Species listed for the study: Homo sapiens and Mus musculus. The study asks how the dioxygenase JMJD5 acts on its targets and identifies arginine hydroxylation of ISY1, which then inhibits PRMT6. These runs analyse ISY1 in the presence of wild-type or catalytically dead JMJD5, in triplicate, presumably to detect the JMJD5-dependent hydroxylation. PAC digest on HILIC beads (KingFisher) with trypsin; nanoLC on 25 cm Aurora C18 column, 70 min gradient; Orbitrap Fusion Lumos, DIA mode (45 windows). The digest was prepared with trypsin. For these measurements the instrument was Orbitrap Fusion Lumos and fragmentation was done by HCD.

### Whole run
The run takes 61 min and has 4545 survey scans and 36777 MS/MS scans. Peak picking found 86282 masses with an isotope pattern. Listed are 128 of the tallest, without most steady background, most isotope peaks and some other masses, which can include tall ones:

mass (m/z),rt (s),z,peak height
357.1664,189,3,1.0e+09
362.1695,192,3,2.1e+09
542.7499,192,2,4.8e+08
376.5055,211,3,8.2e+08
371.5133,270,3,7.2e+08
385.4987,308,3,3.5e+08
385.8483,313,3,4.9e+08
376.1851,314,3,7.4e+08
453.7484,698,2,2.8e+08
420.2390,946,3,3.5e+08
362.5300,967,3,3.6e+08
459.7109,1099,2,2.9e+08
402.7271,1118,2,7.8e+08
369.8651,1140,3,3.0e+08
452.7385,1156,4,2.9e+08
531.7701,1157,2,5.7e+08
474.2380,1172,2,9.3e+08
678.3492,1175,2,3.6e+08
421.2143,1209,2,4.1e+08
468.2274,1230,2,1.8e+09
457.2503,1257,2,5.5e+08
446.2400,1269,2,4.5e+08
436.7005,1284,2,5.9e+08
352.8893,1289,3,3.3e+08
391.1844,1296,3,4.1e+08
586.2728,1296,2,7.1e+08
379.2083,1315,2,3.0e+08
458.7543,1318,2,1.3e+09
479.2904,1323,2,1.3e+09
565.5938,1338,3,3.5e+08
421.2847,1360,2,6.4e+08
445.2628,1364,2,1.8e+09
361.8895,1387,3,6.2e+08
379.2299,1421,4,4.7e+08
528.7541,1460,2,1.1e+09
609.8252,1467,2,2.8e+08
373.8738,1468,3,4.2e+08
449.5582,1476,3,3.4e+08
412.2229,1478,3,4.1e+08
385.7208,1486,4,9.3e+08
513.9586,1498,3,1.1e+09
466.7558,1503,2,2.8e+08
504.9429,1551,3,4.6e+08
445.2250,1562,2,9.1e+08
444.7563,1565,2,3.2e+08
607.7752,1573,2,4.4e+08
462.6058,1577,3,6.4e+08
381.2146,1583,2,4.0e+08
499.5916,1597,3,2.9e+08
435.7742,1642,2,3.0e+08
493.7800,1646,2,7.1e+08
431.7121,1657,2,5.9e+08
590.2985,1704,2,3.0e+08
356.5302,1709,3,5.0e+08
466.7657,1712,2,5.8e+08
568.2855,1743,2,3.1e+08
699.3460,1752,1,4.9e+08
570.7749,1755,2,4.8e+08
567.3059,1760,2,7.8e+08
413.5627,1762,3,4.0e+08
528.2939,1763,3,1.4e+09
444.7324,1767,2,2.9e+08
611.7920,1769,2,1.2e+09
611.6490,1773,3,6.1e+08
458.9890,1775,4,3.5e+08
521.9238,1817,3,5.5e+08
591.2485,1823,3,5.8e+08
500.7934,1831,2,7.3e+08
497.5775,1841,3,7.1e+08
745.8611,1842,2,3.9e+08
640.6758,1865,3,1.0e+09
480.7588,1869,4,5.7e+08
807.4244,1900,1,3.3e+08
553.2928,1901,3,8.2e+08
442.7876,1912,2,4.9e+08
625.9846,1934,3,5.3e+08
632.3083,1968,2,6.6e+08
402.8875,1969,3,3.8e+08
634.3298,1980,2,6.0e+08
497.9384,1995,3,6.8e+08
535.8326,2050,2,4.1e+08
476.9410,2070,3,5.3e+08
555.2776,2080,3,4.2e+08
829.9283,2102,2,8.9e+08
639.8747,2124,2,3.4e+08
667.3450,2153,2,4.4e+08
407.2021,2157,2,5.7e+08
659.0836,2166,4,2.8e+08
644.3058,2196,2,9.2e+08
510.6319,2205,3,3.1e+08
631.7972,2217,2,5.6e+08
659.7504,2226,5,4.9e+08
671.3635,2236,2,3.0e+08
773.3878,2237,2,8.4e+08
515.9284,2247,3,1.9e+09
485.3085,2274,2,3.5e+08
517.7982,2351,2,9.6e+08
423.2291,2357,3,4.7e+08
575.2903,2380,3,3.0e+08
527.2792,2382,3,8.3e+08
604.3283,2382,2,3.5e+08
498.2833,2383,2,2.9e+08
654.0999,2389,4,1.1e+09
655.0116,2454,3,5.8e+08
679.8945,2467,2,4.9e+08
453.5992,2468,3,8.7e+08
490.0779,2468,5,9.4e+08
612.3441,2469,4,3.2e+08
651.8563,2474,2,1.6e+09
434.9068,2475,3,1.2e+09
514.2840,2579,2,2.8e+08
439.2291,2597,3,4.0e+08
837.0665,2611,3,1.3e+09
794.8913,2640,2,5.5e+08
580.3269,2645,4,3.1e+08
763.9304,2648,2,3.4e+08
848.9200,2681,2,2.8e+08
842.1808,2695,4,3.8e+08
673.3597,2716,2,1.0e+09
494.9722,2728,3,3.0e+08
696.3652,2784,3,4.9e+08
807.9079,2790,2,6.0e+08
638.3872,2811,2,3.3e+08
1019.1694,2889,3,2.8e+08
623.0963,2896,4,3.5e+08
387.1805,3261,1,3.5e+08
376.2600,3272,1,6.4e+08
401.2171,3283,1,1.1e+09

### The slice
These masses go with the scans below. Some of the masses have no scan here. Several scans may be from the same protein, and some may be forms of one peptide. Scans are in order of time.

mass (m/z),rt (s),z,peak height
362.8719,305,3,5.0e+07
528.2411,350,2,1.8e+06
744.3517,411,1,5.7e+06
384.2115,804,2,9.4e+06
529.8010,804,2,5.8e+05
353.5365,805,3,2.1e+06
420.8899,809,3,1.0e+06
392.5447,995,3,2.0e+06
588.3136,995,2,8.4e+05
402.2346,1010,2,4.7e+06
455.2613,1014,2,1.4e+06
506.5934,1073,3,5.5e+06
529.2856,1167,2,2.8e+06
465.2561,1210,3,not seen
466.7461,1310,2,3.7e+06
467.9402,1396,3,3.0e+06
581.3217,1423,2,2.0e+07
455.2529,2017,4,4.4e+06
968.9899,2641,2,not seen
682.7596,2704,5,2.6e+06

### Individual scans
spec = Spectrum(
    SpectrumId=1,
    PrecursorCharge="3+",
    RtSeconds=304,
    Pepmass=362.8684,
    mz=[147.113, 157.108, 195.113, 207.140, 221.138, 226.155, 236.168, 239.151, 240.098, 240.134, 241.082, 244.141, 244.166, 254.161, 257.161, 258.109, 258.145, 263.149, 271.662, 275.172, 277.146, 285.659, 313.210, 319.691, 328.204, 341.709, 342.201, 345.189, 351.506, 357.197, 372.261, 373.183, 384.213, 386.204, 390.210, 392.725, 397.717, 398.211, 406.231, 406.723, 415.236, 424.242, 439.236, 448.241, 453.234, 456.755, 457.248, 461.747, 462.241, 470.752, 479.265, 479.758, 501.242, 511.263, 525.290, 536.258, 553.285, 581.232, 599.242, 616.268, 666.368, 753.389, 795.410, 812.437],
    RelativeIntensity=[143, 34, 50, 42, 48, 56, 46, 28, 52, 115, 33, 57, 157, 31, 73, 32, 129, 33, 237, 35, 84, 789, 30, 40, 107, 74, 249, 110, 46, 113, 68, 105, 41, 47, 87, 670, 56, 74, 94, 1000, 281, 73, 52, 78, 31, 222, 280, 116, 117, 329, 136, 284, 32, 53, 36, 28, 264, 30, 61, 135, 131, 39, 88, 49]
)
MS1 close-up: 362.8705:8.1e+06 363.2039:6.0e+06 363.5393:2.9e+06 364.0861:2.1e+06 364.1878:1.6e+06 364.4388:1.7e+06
Leading candidate: RRQEIEQK
Confidence: 80%
Ions assigned: 147.113 y1; 157.108 b2^2; 221.138 b3^2; 240.098 int QE-H2O; 257.161 y2-H2O; 258.109 int QE; 258.145 y2-NH3; 275.172 y2; 277.146 b4-NH3^2; 285.659 b4^2; 313.210 b2; 342.201 b5^2; 357.197 prec-NH3^3; 386.204 y3-H2O; 397.717 b6-H2O^2; 398.211 b6-NH3^2; 406.723 b6^2; 424.242 b3-NH3; 461.747 b7-H2O^2; 462.241 b7-NH3^2; 470.752 b7^2; 553.285 b4-NH3; 666.368 b5-NH3; 795.410 b6-NH3; 812.437 b6

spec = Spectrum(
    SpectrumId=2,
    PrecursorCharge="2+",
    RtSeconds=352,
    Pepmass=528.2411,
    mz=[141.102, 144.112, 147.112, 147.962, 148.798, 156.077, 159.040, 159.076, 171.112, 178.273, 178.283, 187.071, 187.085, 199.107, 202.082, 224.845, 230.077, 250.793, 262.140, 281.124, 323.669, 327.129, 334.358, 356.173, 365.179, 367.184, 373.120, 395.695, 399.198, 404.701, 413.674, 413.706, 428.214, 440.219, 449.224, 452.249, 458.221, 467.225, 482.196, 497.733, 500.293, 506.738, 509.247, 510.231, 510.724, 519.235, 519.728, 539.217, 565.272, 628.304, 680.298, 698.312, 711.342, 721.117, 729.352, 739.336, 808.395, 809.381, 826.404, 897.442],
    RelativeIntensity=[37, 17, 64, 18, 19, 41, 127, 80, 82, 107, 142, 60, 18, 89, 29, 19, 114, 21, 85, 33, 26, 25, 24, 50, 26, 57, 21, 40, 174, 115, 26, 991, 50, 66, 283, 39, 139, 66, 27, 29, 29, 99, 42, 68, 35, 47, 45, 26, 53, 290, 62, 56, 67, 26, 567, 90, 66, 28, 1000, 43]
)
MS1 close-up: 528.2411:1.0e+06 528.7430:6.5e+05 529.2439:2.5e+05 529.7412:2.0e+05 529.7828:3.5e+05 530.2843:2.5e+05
Leading candidate: [Carbamyl]-DAPTTQHDK
Confidence: 90%
Ions assigned: 147.112 y1; 159.040 b1; 171.112 int PT-CO; 199.107 int PT; 202.082 a2; 230.077 b2; 262.140 y2; 327.129 b3; 356.173 y6-H2O^2; 365.179 y6^2; 399.198 y3; 404.701 y7-H2O^2; 413.706 y7^2; 428.214 int PTTQ; 440.219 y8-H2O^2; 449.224 y8^2; 482.196 int TQHD; 509.247 y4-H2O; 510.231 y4-NH3; 519.235 prec-H2O^2; 519.728 prec-NH3^2; 565.272 int PTTQH; 628.304 y5; 680.298 int PTTQHD; 711.342 y6-H2O; 729.352 y6; 808.395 y7-H2O; 809.381 y7-NH3; 826.404 y7; 897.442 y8

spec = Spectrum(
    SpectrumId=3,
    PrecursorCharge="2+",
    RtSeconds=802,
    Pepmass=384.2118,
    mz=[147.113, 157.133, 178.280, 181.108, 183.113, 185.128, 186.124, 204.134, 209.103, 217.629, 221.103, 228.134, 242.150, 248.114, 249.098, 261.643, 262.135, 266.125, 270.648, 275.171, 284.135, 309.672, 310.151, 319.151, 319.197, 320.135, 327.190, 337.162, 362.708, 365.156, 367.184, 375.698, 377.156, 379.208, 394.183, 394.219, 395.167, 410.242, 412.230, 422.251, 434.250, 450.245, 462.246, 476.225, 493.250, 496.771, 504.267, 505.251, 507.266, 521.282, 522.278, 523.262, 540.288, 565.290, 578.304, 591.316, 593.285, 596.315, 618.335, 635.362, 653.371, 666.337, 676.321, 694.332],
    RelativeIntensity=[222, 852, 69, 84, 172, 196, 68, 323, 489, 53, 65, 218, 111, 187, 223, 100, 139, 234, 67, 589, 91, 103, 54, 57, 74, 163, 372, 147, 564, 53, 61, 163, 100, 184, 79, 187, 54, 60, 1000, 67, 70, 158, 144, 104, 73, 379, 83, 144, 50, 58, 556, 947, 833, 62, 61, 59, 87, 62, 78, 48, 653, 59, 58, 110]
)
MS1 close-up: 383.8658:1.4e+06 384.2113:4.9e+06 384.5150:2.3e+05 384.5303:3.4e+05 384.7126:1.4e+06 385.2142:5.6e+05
Leading candidate: [Carbamyl]-ALQHAGK
Confidence: 90%
Ions assigned: 147.113 y1; 181.108 int HA-CO; 186.124 y2-H2O; 204.134 y2; 209.103 int HA; 228.134 b2; 242.150 int LQ; 262.135 y5-NH3^2; 266.125 int QH; 270.648 y5^2; 275.171 y3; 327.190 y6^2; 337.162 int QHA; 375.698 prec-NH3^2; 379.208 int LQH; 394.183 int QHAG; 394.219 y4-H2O; 412.230 y4; 450.245 int LQHA; 476.225 b4-NH3; 493.250 b4; 523.262 y5-NH3; 540.288 y5; 653.371 y6

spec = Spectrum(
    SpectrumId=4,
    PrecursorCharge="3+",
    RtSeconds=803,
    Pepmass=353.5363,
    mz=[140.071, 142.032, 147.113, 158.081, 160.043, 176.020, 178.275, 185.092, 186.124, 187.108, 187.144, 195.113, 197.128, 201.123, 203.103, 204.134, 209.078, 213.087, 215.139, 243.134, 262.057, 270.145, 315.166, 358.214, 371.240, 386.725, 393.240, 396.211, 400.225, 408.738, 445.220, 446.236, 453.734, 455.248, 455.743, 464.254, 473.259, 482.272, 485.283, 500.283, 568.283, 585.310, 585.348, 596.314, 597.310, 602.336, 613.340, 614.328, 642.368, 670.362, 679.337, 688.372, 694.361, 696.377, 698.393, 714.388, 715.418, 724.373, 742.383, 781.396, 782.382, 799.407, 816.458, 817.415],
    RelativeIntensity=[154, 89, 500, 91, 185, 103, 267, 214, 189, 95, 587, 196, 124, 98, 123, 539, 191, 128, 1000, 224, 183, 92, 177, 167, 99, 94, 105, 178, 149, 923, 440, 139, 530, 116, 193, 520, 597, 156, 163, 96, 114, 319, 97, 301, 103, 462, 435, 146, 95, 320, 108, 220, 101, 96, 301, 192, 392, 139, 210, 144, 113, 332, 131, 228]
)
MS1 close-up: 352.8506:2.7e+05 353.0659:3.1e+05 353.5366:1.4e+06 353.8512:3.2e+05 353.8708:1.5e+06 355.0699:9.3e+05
Leading candidate: LETLRNQGK
Confidence: 99%
Ions assigned: 147.113 y1; 186.124 y2-H2O; 187.108 y2-NH3; 204.134 y2; 215.139 a2; 243.134 b2; 315.166 y3-NH3; 358.214 y6^2; 371.240 int TLR; 400.225 y7-NH3^2; 408.738 y7^2; 446.236 y4; 464.254 y8-H2O^2; 473.259 y8^2; 485.283 int TLRN; 500.283 int ETLR; 585.310 y5-NH3; 602.336 y5; 698.393 y6-NH3; 715.418 y6

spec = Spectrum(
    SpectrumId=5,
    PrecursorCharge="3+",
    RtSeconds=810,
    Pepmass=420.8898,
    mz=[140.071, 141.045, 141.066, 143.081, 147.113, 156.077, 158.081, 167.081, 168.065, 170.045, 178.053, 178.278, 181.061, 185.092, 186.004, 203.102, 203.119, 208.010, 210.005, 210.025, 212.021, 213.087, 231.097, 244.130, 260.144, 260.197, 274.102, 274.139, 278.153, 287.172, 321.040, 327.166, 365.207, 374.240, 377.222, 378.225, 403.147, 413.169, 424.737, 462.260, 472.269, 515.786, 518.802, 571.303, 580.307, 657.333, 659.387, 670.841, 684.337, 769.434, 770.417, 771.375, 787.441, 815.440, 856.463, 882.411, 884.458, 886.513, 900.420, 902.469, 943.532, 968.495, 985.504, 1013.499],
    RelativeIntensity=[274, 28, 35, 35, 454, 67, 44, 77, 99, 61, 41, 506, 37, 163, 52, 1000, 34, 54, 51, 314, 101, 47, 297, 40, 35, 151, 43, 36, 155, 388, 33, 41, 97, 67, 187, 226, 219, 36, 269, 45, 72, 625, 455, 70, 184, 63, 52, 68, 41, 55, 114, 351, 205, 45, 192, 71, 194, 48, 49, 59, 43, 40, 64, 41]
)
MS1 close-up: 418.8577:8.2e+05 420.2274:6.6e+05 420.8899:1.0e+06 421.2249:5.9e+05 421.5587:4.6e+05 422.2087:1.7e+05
Leading candidate: TESGVQRENLK
Confidence: 99%
Ions assigned: 147.113 y1; 203.102 a2; 213.087 b2-H2O; 231.097 b2; 244.130 int SGV; 260.197 y2; 274.102 int ESG; 374.240 y3; 472.269 y8^2; 515.786 y9^2; 571.303 y10-H2O^2; 580.307 y10^2; 659.387 y5; 769.434 y6-H2O; 770.417 y6-NH3; 787.441 y6; 886.513 y7; 943.532 y8

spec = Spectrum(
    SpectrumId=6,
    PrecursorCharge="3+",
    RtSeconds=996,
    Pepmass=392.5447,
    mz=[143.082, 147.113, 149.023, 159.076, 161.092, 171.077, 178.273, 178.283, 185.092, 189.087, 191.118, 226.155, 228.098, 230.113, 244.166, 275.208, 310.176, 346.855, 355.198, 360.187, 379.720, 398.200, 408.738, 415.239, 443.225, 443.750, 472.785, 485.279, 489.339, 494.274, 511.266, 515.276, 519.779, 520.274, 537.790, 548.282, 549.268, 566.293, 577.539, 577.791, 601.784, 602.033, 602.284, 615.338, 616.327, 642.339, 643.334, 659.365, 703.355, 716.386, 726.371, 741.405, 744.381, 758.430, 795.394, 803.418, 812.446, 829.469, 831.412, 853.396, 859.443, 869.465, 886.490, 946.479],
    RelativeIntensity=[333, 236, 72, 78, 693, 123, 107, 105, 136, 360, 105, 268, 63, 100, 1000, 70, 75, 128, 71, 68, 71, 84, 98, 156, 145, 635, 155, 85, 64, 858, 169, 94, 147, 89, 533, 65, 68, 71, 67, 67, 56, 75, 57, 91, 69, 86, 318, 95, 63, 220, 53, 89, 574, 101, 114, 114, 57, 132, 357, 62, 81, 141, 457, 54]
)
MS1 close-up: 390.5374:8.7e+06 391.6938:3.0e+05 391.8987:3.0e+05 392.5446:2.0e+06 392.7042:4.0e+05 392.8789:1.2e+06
Leading candidate: TSTGAVRMQPK
Confidence: 99%
Ions assigned: 147.113 y1; 159.076 int TG; 161.092 a2; 171.077 b2-H2O; 189.087 b2; 226.155 y2-H2O; 230.113 int TGA; 244.166 y2; 355.198 y3-NH3; 379.720 y6^2; 415.239 y7^2; 443.750 y8^2; 494.274 y9^2; 515.276 int VRMQ; 537.790 y10^2; 642.339 y5-NH3; 659.365 y5; 741.405 y6-NH3; 758.430 y6; 812.446 y7-NH3; 829.469 y7; 869.465 y8-NH3; 886.490 y8

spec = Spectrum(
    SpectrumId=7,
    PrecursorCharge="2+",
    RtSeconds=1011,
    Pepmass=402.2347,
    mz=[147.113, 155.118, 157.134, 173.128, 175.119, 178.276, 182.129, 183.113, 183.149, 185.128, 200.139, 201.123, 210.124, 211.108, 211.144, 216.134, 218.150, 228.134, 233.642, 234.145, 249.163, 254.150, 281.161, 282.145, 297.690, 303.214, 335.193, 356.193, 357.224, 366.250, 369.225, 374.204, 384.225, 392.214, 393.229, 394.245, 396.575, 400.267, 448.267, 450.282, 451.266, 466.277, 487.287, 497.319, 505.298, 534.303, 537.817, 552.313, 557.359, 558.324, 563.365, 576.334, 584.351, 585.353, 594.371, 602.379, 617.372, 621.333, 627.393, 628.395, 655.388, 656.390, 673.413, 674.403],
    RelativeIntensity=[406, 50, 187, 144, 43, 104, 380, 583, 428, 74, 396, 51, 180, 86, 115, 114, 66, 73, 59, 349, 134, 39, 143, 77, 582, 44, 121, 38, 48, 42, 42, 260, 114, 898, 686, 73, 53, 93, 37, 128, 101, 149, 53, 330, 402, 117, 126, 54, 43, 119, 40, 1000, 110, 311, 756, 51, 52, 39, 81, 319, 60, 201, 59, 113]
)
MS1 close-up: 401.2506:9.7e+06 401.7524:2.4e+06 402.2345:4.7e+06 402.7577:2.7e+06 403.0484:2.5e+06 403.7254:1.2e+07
Leading candidate: QVALGTSK
Confidence: 99%
Ions assigned: 147.113 y1; 157.134 int AL-CO; 185.128 int AL; 200.139 a2; 210.124 b2-H2O; 211.108 b2-NH3; 216.134 y2-H2O; 228.134 b2; 234.145 y2; 281.161 b3-H2O; 282.145 b3-NH3; 335.193 y3; 374.204 y4-H2O; 392.214 y4; 393.229 prec-H2O^2; 394.245 b4-H2O; 451.266 b5-H2O; 487.287 y5-H2O; 505.298 y5; 552.313 b6-H2O; 558.324 y6-H2O; 576.334 y6

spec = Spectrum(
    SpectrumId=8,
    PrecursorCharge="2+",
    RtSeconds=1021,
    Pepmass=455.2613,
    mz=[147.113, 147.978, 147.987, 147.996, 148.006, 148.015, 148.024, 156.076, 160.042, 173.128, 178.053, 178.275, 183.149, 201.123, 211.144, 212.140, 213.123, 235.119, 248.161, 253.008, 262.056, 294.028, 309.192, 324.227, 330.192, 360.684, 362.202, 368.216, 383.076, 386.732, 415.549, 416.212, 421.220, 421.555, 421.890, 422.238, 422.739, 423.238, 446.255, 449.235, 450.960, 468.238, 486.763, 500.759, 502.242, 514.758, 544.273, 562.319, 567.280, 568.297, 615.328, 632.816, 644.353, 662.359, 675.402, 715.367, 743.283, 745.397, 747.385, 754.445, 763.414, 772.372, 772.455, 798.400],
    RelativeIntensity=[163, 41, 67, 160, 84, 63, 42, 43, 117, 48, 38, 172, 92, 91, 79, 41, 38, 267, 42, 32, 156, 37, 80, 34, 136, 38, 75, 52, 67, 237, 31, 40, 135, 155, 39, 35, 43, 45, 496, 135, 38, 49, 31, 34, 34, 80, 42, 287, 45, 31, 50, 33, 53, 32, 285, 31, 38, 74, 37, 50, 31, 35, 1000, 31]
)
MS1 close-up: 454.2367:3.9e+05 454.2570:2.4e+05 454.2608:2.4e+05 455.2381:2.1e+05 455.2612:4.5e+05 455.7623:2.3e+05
Leading candidate: HPLLSGGTK
Confidence: 99%
Ions assigned: 147.113 y1; 173.128 int LS-CO; 183.149 int PL-CO; 201.123 int LS; 211.144 int PL; 235.119 b2; 248.161 y2; 324.227 int PLL; 330.192 b3-H2O; 362.202 y4; 386.732 y8^2; 446.255 prec-H2O^2; 449.235 y5; 562.319 y6; 644.353 b7-H2O; 662.359 b7; 675.402 y7; 745.397 b8-H2O; 754.445 y8-H2O; 763.414 b8; 772.455 y8

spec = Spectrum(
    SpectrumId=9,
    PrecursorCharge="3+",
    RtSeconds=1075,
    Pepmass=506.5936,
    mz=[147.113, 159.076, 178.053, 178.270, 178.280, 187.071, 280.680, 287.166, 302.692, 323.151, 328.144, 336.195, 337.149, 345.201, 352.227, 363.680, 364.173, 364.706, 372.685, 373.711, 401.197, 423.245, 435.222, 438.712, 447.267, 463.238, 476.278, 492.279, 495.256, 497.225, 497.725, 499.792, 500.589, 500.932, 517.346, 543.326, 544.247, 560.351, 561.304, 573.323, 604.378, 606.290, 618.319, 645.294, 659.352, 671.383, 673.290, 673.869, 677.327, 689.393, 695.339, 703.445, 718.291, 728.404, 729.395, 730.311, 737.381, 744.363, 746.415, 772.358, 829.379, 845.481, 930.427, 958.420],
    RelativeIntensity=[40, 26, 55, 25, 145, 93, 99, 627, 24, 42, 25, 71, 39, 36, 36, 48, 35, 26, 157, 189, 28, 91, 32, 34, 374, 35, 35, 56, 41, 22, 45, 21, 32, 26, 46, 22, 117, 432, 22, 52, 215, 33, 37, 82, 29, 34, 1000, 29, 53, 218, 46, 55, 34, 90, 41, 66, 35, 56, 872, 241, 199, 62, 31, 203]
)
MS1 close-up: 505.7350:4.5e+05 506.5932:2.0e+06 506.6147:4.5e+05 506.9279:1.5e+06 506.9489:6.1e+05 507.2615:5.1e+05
Leading candidate: GGSRGEEVGELSRGK
Confidence: 99%
Ions assigned: 147.113 y1; 159.076 int GE-CO; 187.071 int GE; 280.680 y5^2; 328.144 b7-H2O^2; 336.195 y6-H2O^2; 337.149 b7^2; 345.201 y6^2; 364.706 y7-H2O^2; 373.711 y7^2; 423.245 y8^2; 447.267 y4; 500.589 prec-H2O^3; 543.326 y5-NH3; 544.247 b6; 560.351 y5; 645.294 a7; 671.383 y6-H2O; 673.290 b7; 677.327 b14-H2O^2; 689.393 y6; 728.404 y7-H2O; 729.395 y7-NH3; 744.363 a8; 746.415 y7; 772.358 b8; 829.379 b9; 845.481 y8; 930.427 a10; 958.420 b10

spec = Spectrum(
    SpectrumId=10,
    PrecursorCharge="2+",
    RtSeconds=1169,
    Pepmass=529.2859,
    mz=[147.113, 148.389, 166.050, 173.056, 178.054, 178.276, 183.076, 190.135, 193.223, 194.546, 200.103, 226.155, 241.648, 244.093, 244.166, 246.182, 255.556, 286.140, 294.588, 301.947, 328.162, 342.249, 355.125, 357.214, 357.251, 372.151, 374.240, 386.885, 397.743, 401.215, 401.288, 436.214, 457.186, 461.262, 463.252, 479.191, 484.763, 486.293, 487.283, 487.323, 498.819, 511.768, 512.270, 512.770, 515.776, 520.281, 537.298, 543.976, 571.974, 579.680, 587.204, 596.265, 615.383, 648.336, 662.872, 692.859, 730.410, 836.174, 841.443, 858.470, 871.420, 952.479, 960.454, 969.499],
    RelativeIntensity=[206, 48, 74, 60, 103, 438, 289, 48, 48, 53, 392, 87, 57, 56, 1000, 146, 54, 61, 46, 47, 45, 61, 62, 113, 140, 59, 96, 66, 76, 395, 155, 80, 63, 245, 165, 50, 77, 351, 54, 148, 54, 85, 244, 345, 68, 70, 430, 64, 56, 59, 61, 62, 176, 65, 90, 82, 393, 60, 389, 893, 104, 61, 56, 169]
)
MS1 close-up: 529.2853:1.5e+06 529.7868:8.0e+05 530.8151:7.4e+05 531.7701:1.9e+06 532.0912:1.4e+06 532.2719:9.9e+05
Leading candidate: AQQDQLQVK
Confidence: 99%
Ions assigned: 147.113 y1; 183.076 b2-NH3; 200.103 b2; 244.093 int QD; 244.166 y4^2; 246.182 y2; 328.162 b3; 357.214 y3-NH3; 372.151 int QQD; 374.240 y3; 484.763 y8-H2O^2; 487.323 y4; 520.281 prec-H2O^2; 615.383 y5; 730.410 y6; 841.443 y7-NH3; 858.470 y7; 969.499 y8-NH3

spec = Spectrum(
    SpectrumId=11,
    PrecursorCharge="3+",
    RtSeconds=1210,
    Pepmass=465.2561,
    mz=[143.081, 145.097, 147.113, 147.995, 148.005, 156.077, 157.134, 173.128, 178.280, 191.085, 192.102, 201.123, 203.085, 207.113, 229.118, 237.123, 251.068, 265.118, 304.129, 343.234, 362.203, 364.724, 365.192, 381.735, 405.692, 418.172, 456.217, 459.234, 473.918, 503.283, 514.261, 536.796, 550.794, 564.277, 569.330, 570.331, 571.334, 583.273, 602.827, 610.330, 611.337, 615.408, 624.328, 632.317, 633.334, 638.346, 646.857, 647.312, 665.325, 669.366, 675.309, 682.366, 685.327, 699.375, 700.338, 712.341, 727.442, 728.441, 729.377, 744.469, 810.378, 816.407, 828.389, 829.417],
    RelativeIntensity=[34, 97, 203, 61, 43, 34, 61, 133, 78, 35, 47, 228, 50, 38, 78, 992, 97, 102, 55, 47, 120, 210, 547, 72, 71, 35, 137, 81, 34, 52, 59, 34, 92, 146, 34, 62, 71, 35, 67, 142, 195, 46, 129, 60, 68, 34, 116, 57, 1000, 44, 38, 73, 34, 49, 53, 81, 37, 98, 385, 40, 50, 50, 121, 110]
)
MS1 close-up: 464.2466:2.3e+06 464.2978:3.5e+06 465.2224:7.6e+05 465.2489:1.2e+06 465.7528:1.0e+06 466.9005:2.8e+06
Leading candidate: TASSREIRQAFK
Confidence: 90%
Ions assigned: 145.097 a2; 147.113 y1; 381.735 y6^2; 550.794 b10^2; 602.827 y10-NH3^2; 611.337 y10^2; 624.328 b11^2; 638.346 y11-NH3^2; 646.857 y11^2

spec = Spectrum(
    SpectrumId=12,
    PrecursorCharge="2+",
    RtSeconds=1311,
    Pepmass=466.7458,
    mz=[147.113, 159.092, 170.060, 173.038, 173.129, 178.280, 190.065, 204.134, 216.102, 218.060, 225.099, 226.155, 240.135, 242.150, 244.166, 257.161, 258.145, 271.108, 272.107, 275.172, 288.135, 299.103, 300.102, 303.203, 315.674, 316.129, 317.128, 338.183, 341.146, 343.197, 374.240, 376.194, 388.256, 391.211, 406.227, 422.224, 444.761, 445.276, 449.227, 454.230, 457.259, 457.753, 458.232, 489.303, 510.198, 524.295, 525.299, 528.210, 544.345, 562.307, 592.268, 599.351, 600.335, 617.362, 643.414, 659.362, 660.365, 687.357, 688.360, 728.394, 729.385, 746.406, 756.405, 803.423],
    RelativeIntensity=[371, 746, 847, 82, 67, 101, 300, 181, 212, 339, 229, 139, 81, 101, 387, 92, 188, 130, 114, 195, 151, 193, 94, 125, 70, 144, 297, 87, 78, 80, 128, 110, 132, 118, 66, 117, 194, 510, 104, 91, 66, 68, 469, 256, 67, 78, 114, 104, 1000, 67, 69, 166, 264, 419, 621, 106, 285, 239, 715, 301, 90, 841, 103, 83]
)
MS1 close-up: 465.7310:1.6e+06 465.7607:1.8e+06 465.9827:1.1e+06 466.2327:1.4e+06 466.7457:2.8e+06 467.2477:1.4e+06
Leading candidate: WEQTLQK
Confidence: 99%
Ions assigned: 147.113 y1; 159.092 Imm-W; 257.161 y2-H2O; 258.145 y2-NH3; 275.172 y2; 288.135 a2; 316.129 b2; 343.197 int QTL; 388.256 y3; 458.232 prec-NH3^2; 489.303 y4; 528.210 b4-NH3; 599.351 y5-H2O; 600.335 y5-NH3; 617.362 y5; 728.394 y6-H2O; 729.385 y6-NH3; 746.406 y6

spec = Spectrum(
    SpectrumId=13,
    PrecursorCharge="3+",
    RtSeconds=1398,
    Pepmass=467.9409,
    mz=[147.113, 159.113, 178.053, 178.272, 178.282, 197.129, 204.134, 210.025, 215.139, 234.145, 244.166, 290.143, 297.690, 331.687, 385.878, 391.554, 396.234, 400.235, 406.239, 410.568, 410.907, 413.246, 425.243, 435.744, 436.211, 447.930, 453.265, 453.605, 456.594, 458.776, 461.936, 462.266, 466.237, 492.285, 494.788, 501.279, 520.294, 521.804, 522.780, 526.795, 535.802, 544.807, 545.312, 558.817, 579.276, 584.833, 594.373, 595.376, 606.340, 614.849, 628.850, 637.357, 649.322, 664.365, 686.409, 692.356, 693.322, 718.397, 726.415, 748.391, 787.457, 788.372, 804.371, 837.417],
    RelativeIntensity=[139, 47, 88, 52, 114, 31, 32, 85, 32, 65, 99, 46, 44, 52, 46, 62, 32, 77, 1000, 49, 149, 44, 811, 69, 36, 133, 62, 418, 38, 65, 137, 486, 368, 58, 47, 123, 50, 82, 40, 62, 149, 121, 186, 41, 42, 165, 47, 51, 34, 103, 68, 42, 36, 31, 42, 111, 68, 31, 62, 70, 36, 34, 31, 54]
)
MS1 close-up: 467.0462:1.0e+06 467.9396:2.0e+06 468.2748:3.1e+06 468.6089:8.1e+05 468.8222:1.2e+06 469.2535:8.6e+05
Leading candidate: [Carbamyl]-IRTSPTFRRPK
Confidence: 65%
Ions assigned: 147.113 y1; 244.166 y2; 396.234 b3-H2O; 461.936 prec-H2O^3; 462.266 prec-NH3^3; 494.788 y8^2; 501.279 b4; 545.312 y9^2; 614.849 y10-NH3^2; 686.409 y5-NH3; 787.457 y6-NH3

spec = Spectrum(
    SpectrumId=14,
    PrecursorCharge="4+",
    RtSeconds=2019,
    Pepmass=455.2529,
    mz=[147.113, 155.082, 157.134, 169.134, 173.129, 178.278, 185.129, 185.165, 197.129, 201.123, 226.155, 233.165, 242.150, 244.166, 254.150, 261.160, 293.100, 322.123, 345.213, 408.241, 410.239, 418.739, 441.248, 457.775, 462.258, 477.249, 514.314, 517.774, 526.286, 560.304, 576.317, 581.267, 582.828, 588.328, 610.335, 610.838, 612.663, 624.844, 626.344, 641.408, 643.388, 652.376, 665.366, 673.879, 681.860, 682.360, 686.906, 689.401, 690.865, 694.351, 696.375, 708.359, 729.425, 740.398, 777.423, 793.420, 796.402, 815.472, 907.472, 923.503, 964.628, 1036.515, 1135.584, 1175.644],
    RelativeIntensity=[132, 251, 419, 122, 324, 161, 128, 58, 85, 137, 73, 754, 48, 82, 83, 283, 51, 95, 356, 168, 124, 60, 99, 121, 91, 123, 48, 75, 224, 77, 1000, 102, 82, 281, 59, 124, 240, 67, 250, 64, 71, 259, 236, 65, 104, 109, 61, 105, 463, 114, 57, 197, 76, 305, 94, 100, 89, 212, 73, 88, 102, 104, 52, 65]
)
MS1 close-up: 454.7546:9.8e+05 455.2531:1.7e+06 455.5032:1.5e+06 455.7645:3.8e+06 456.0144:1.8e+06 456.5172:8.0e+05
Leading candidate: ALGPVESLQGHLRDPTK
Confidence: 99%
Ions assigned: 147.113 y1; 157.134 a2; 185.129 b2; 242.150 b3; 254.150 int GPV; 345.213 y3; 462.258 y8^2; 517.774 y9-NH3^2; 526.286 y9^2; 582.828 y10^2; 626.344 y11^2; 681.860 y12-H2O^2; 682.360 y12-H2O^2+i; 690.865 y12^2; 729.425 y6; 740.398 y13^2; 923.503 y8
Probable co-eluting peptide: SQIHDIVLVGGSTRIPK, 4+, precursor 455.77. Ions: 244.166 y2; 581.267 b5; 694.351 b6; 793.420 b7; 815.472 y8

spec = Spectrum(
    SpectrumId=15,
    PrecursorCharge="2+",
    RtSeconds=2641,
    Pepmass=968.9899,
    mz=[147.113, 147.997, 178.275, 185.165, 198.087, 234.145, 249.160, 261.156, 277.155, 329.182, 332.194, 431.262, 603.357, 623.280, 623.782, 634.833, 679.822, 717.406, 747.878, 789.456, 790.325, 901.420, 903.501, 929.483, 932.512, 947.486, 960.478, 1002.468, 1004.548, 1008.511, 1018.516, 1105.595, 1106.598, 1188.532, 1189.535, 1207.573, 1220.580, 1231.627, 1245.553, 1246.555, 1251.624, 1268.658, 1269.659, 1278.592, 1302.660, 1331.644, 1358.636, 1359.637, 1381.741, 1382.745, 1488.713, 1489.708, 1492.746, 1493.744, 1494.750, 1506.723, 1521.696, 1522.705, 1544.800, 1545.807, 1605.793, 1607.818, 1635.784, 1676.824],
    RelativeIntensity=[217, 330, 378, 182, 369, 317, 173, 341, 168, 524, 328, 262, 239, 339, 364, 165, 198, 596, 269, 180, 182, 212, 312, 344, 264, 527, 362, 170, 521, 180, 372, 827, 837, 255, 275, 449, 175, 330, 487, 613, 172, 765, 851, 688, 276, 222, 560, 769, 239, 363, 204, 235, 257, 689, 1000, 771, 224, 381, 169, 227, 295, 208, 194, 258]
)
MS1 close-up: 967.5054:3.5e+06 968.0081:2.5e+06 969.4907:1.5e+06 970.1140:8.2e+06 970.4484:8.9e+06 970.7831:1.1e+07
Leading candidate: [Carbamyl]-AYVRLAPDYDALDVANK
Confidence: 25%
Ions assigned: 147.113 y1; 261.156 y2; 332.194 y3; 431.262 y4; 717.406 b6; 929.483 b8; 960.478 prec-NH3^2; 1008.511 y9; 1207.573 b10; 1220.580 y11; 1488.713 b13-H2O; 1489.708 b13-NH3; 1506.723 b13; 1605.793 b14; 1676.824 b15

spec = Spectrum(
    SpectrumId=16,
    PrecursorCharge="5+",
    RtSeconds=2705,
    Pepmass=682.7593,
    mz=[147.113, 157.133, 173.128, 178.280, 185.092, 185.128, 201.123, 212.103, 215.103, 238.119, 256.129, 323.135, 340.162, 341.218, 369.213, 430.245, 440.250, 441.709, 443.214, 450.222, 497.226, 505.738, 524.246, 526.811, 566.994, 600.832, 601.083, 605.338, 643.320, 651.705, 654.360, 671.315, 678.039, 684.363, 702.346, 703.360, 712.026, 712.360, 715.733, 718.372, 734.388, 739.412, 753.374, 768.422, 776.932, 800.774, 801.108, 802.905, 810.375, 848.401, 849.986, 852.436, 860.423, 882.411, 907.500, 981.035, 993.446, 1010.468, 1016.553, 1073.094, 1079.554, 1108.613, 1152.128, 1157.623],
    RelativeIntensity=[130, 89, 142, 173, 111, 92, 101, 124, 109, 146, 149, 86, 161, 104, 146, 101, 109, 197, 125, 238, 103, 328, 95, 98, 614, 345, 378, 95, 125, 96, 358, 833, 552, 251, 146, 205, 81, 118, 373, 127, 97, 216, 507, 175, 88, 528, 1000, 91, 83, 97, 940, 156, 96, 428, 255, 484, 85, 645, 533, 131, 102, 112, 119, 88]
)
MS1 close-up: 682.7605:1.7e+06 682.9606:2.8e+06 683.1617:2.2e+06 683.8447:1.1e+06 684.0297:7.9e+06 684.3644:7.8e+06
Leading candidate: TVEHGFPNQPSALAFDPELRIMAIGTRSGAVK
Confidence: 90%
Ions assigned: 147.113 y1; 157.133 int AL-CO; 173.128 a2; 185.092 int PS; 185.128 int AL; 201.123 b2; 212.103 int PN; 238.119 int PSA-H2O; 256.129 int PSA; 340.162 int PNQ; 369.213 int PSAL; 440.250 int PSALA; 441.709 b8^2; 497.226 b9-NH3^2; 505.738 b9^2; 524.246 b5; 566.994 y16^3; 605.338 y17^3; 643.320 a6; 654.360 y18^3; 671.315 b6; 678.039 y19^3; 715.733 y20^3; 739.412 y21^3; 768.422 y22^3; 800.774 y23^3; 801.108 y23^3+i; 849.986 y16^2; 882.411 b8; 907.500 y17^2; 981.035 y18^2; 993.446 b9-NH3; 1010.468 b9; 1016.553 y19^2; 1073.094 y20^2; 1108.613 y21^2; 1152.128 y22^2

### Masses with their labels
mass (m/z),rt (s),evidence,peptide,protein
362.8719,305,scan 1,RRQEIEQK (uncertain),"PNN, if the peptide is right"
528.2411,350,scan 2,[Carbamyl]-DAPTTQHDK,WAPL
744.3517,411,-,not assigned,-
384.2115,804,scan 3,[Carbamyl]-ALQHAGK,WAPL
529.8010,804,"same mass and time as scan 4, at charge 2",LETLRNQGK,DNAJC10
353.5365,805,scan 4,LETLRNQGK,DNAJC10
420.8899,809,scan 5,TESGVQRENLK,FAM110B
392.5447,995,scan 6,TSTGAVRMQPK,DHX57
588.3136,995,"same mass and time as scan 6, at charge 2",TSTGAVRMQPK,DHX57
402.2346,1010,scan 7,QVALGTSK,TOP1MT
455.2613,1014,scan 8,HPLLSGGTK,ERI2
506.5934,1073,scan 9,GGSRGEEVGELSRGK,CNP
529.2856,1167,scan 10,AQQDQLQVK,ERI2
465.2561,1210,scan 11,TASSREIRQAFK,DNAJC10
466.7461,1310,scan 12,WEQTLQK,ERI2
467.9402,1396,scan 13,[Carbamyl]-IRTSPTFRRPK (uncertain),"RPL23A, if the peptide is right"
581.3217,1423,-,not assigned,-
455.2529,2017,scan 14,ALGPVESLQGHLRDPTK,LLGL1
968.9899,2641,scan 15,[Carbamyl]-AYVRLAPDYDALDVANK (only a guess),"RPL23A, if the peptide is right"
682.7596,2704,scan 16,TVEHGFPNQPSALAFDPELRIMAIGTRSGAVK,LLGL1

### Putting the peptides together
- Scans 2 and 3: 2 peptides of Wings apart-like protein homolog (WAPL, Q7Z5K2). These scans cover residues 1060-1068 and 1108-1114 of its 1190 residues.
- Scans 4 and 11: 2 peptides of DnaJ homolog subfamily C member 10 (DNAJC10, Q8IXB1). These scans cover residues 45-56 and 779-787 of its 793 residues.
- Scans 8, 10 and 12: 3 peptides of ERI1 exoribonuclease 2 (ERI2, A8K979). These scans cover residues 306-314, 525-533 and 639-645 of its 691 residues.
- Scans 14 and 16: 2 peptides of Lethal(2) giant larvae protein homolog 1 (LLGL1, Q15334). These scans cover residues 28-59 and 194-210 of its 1064 residues.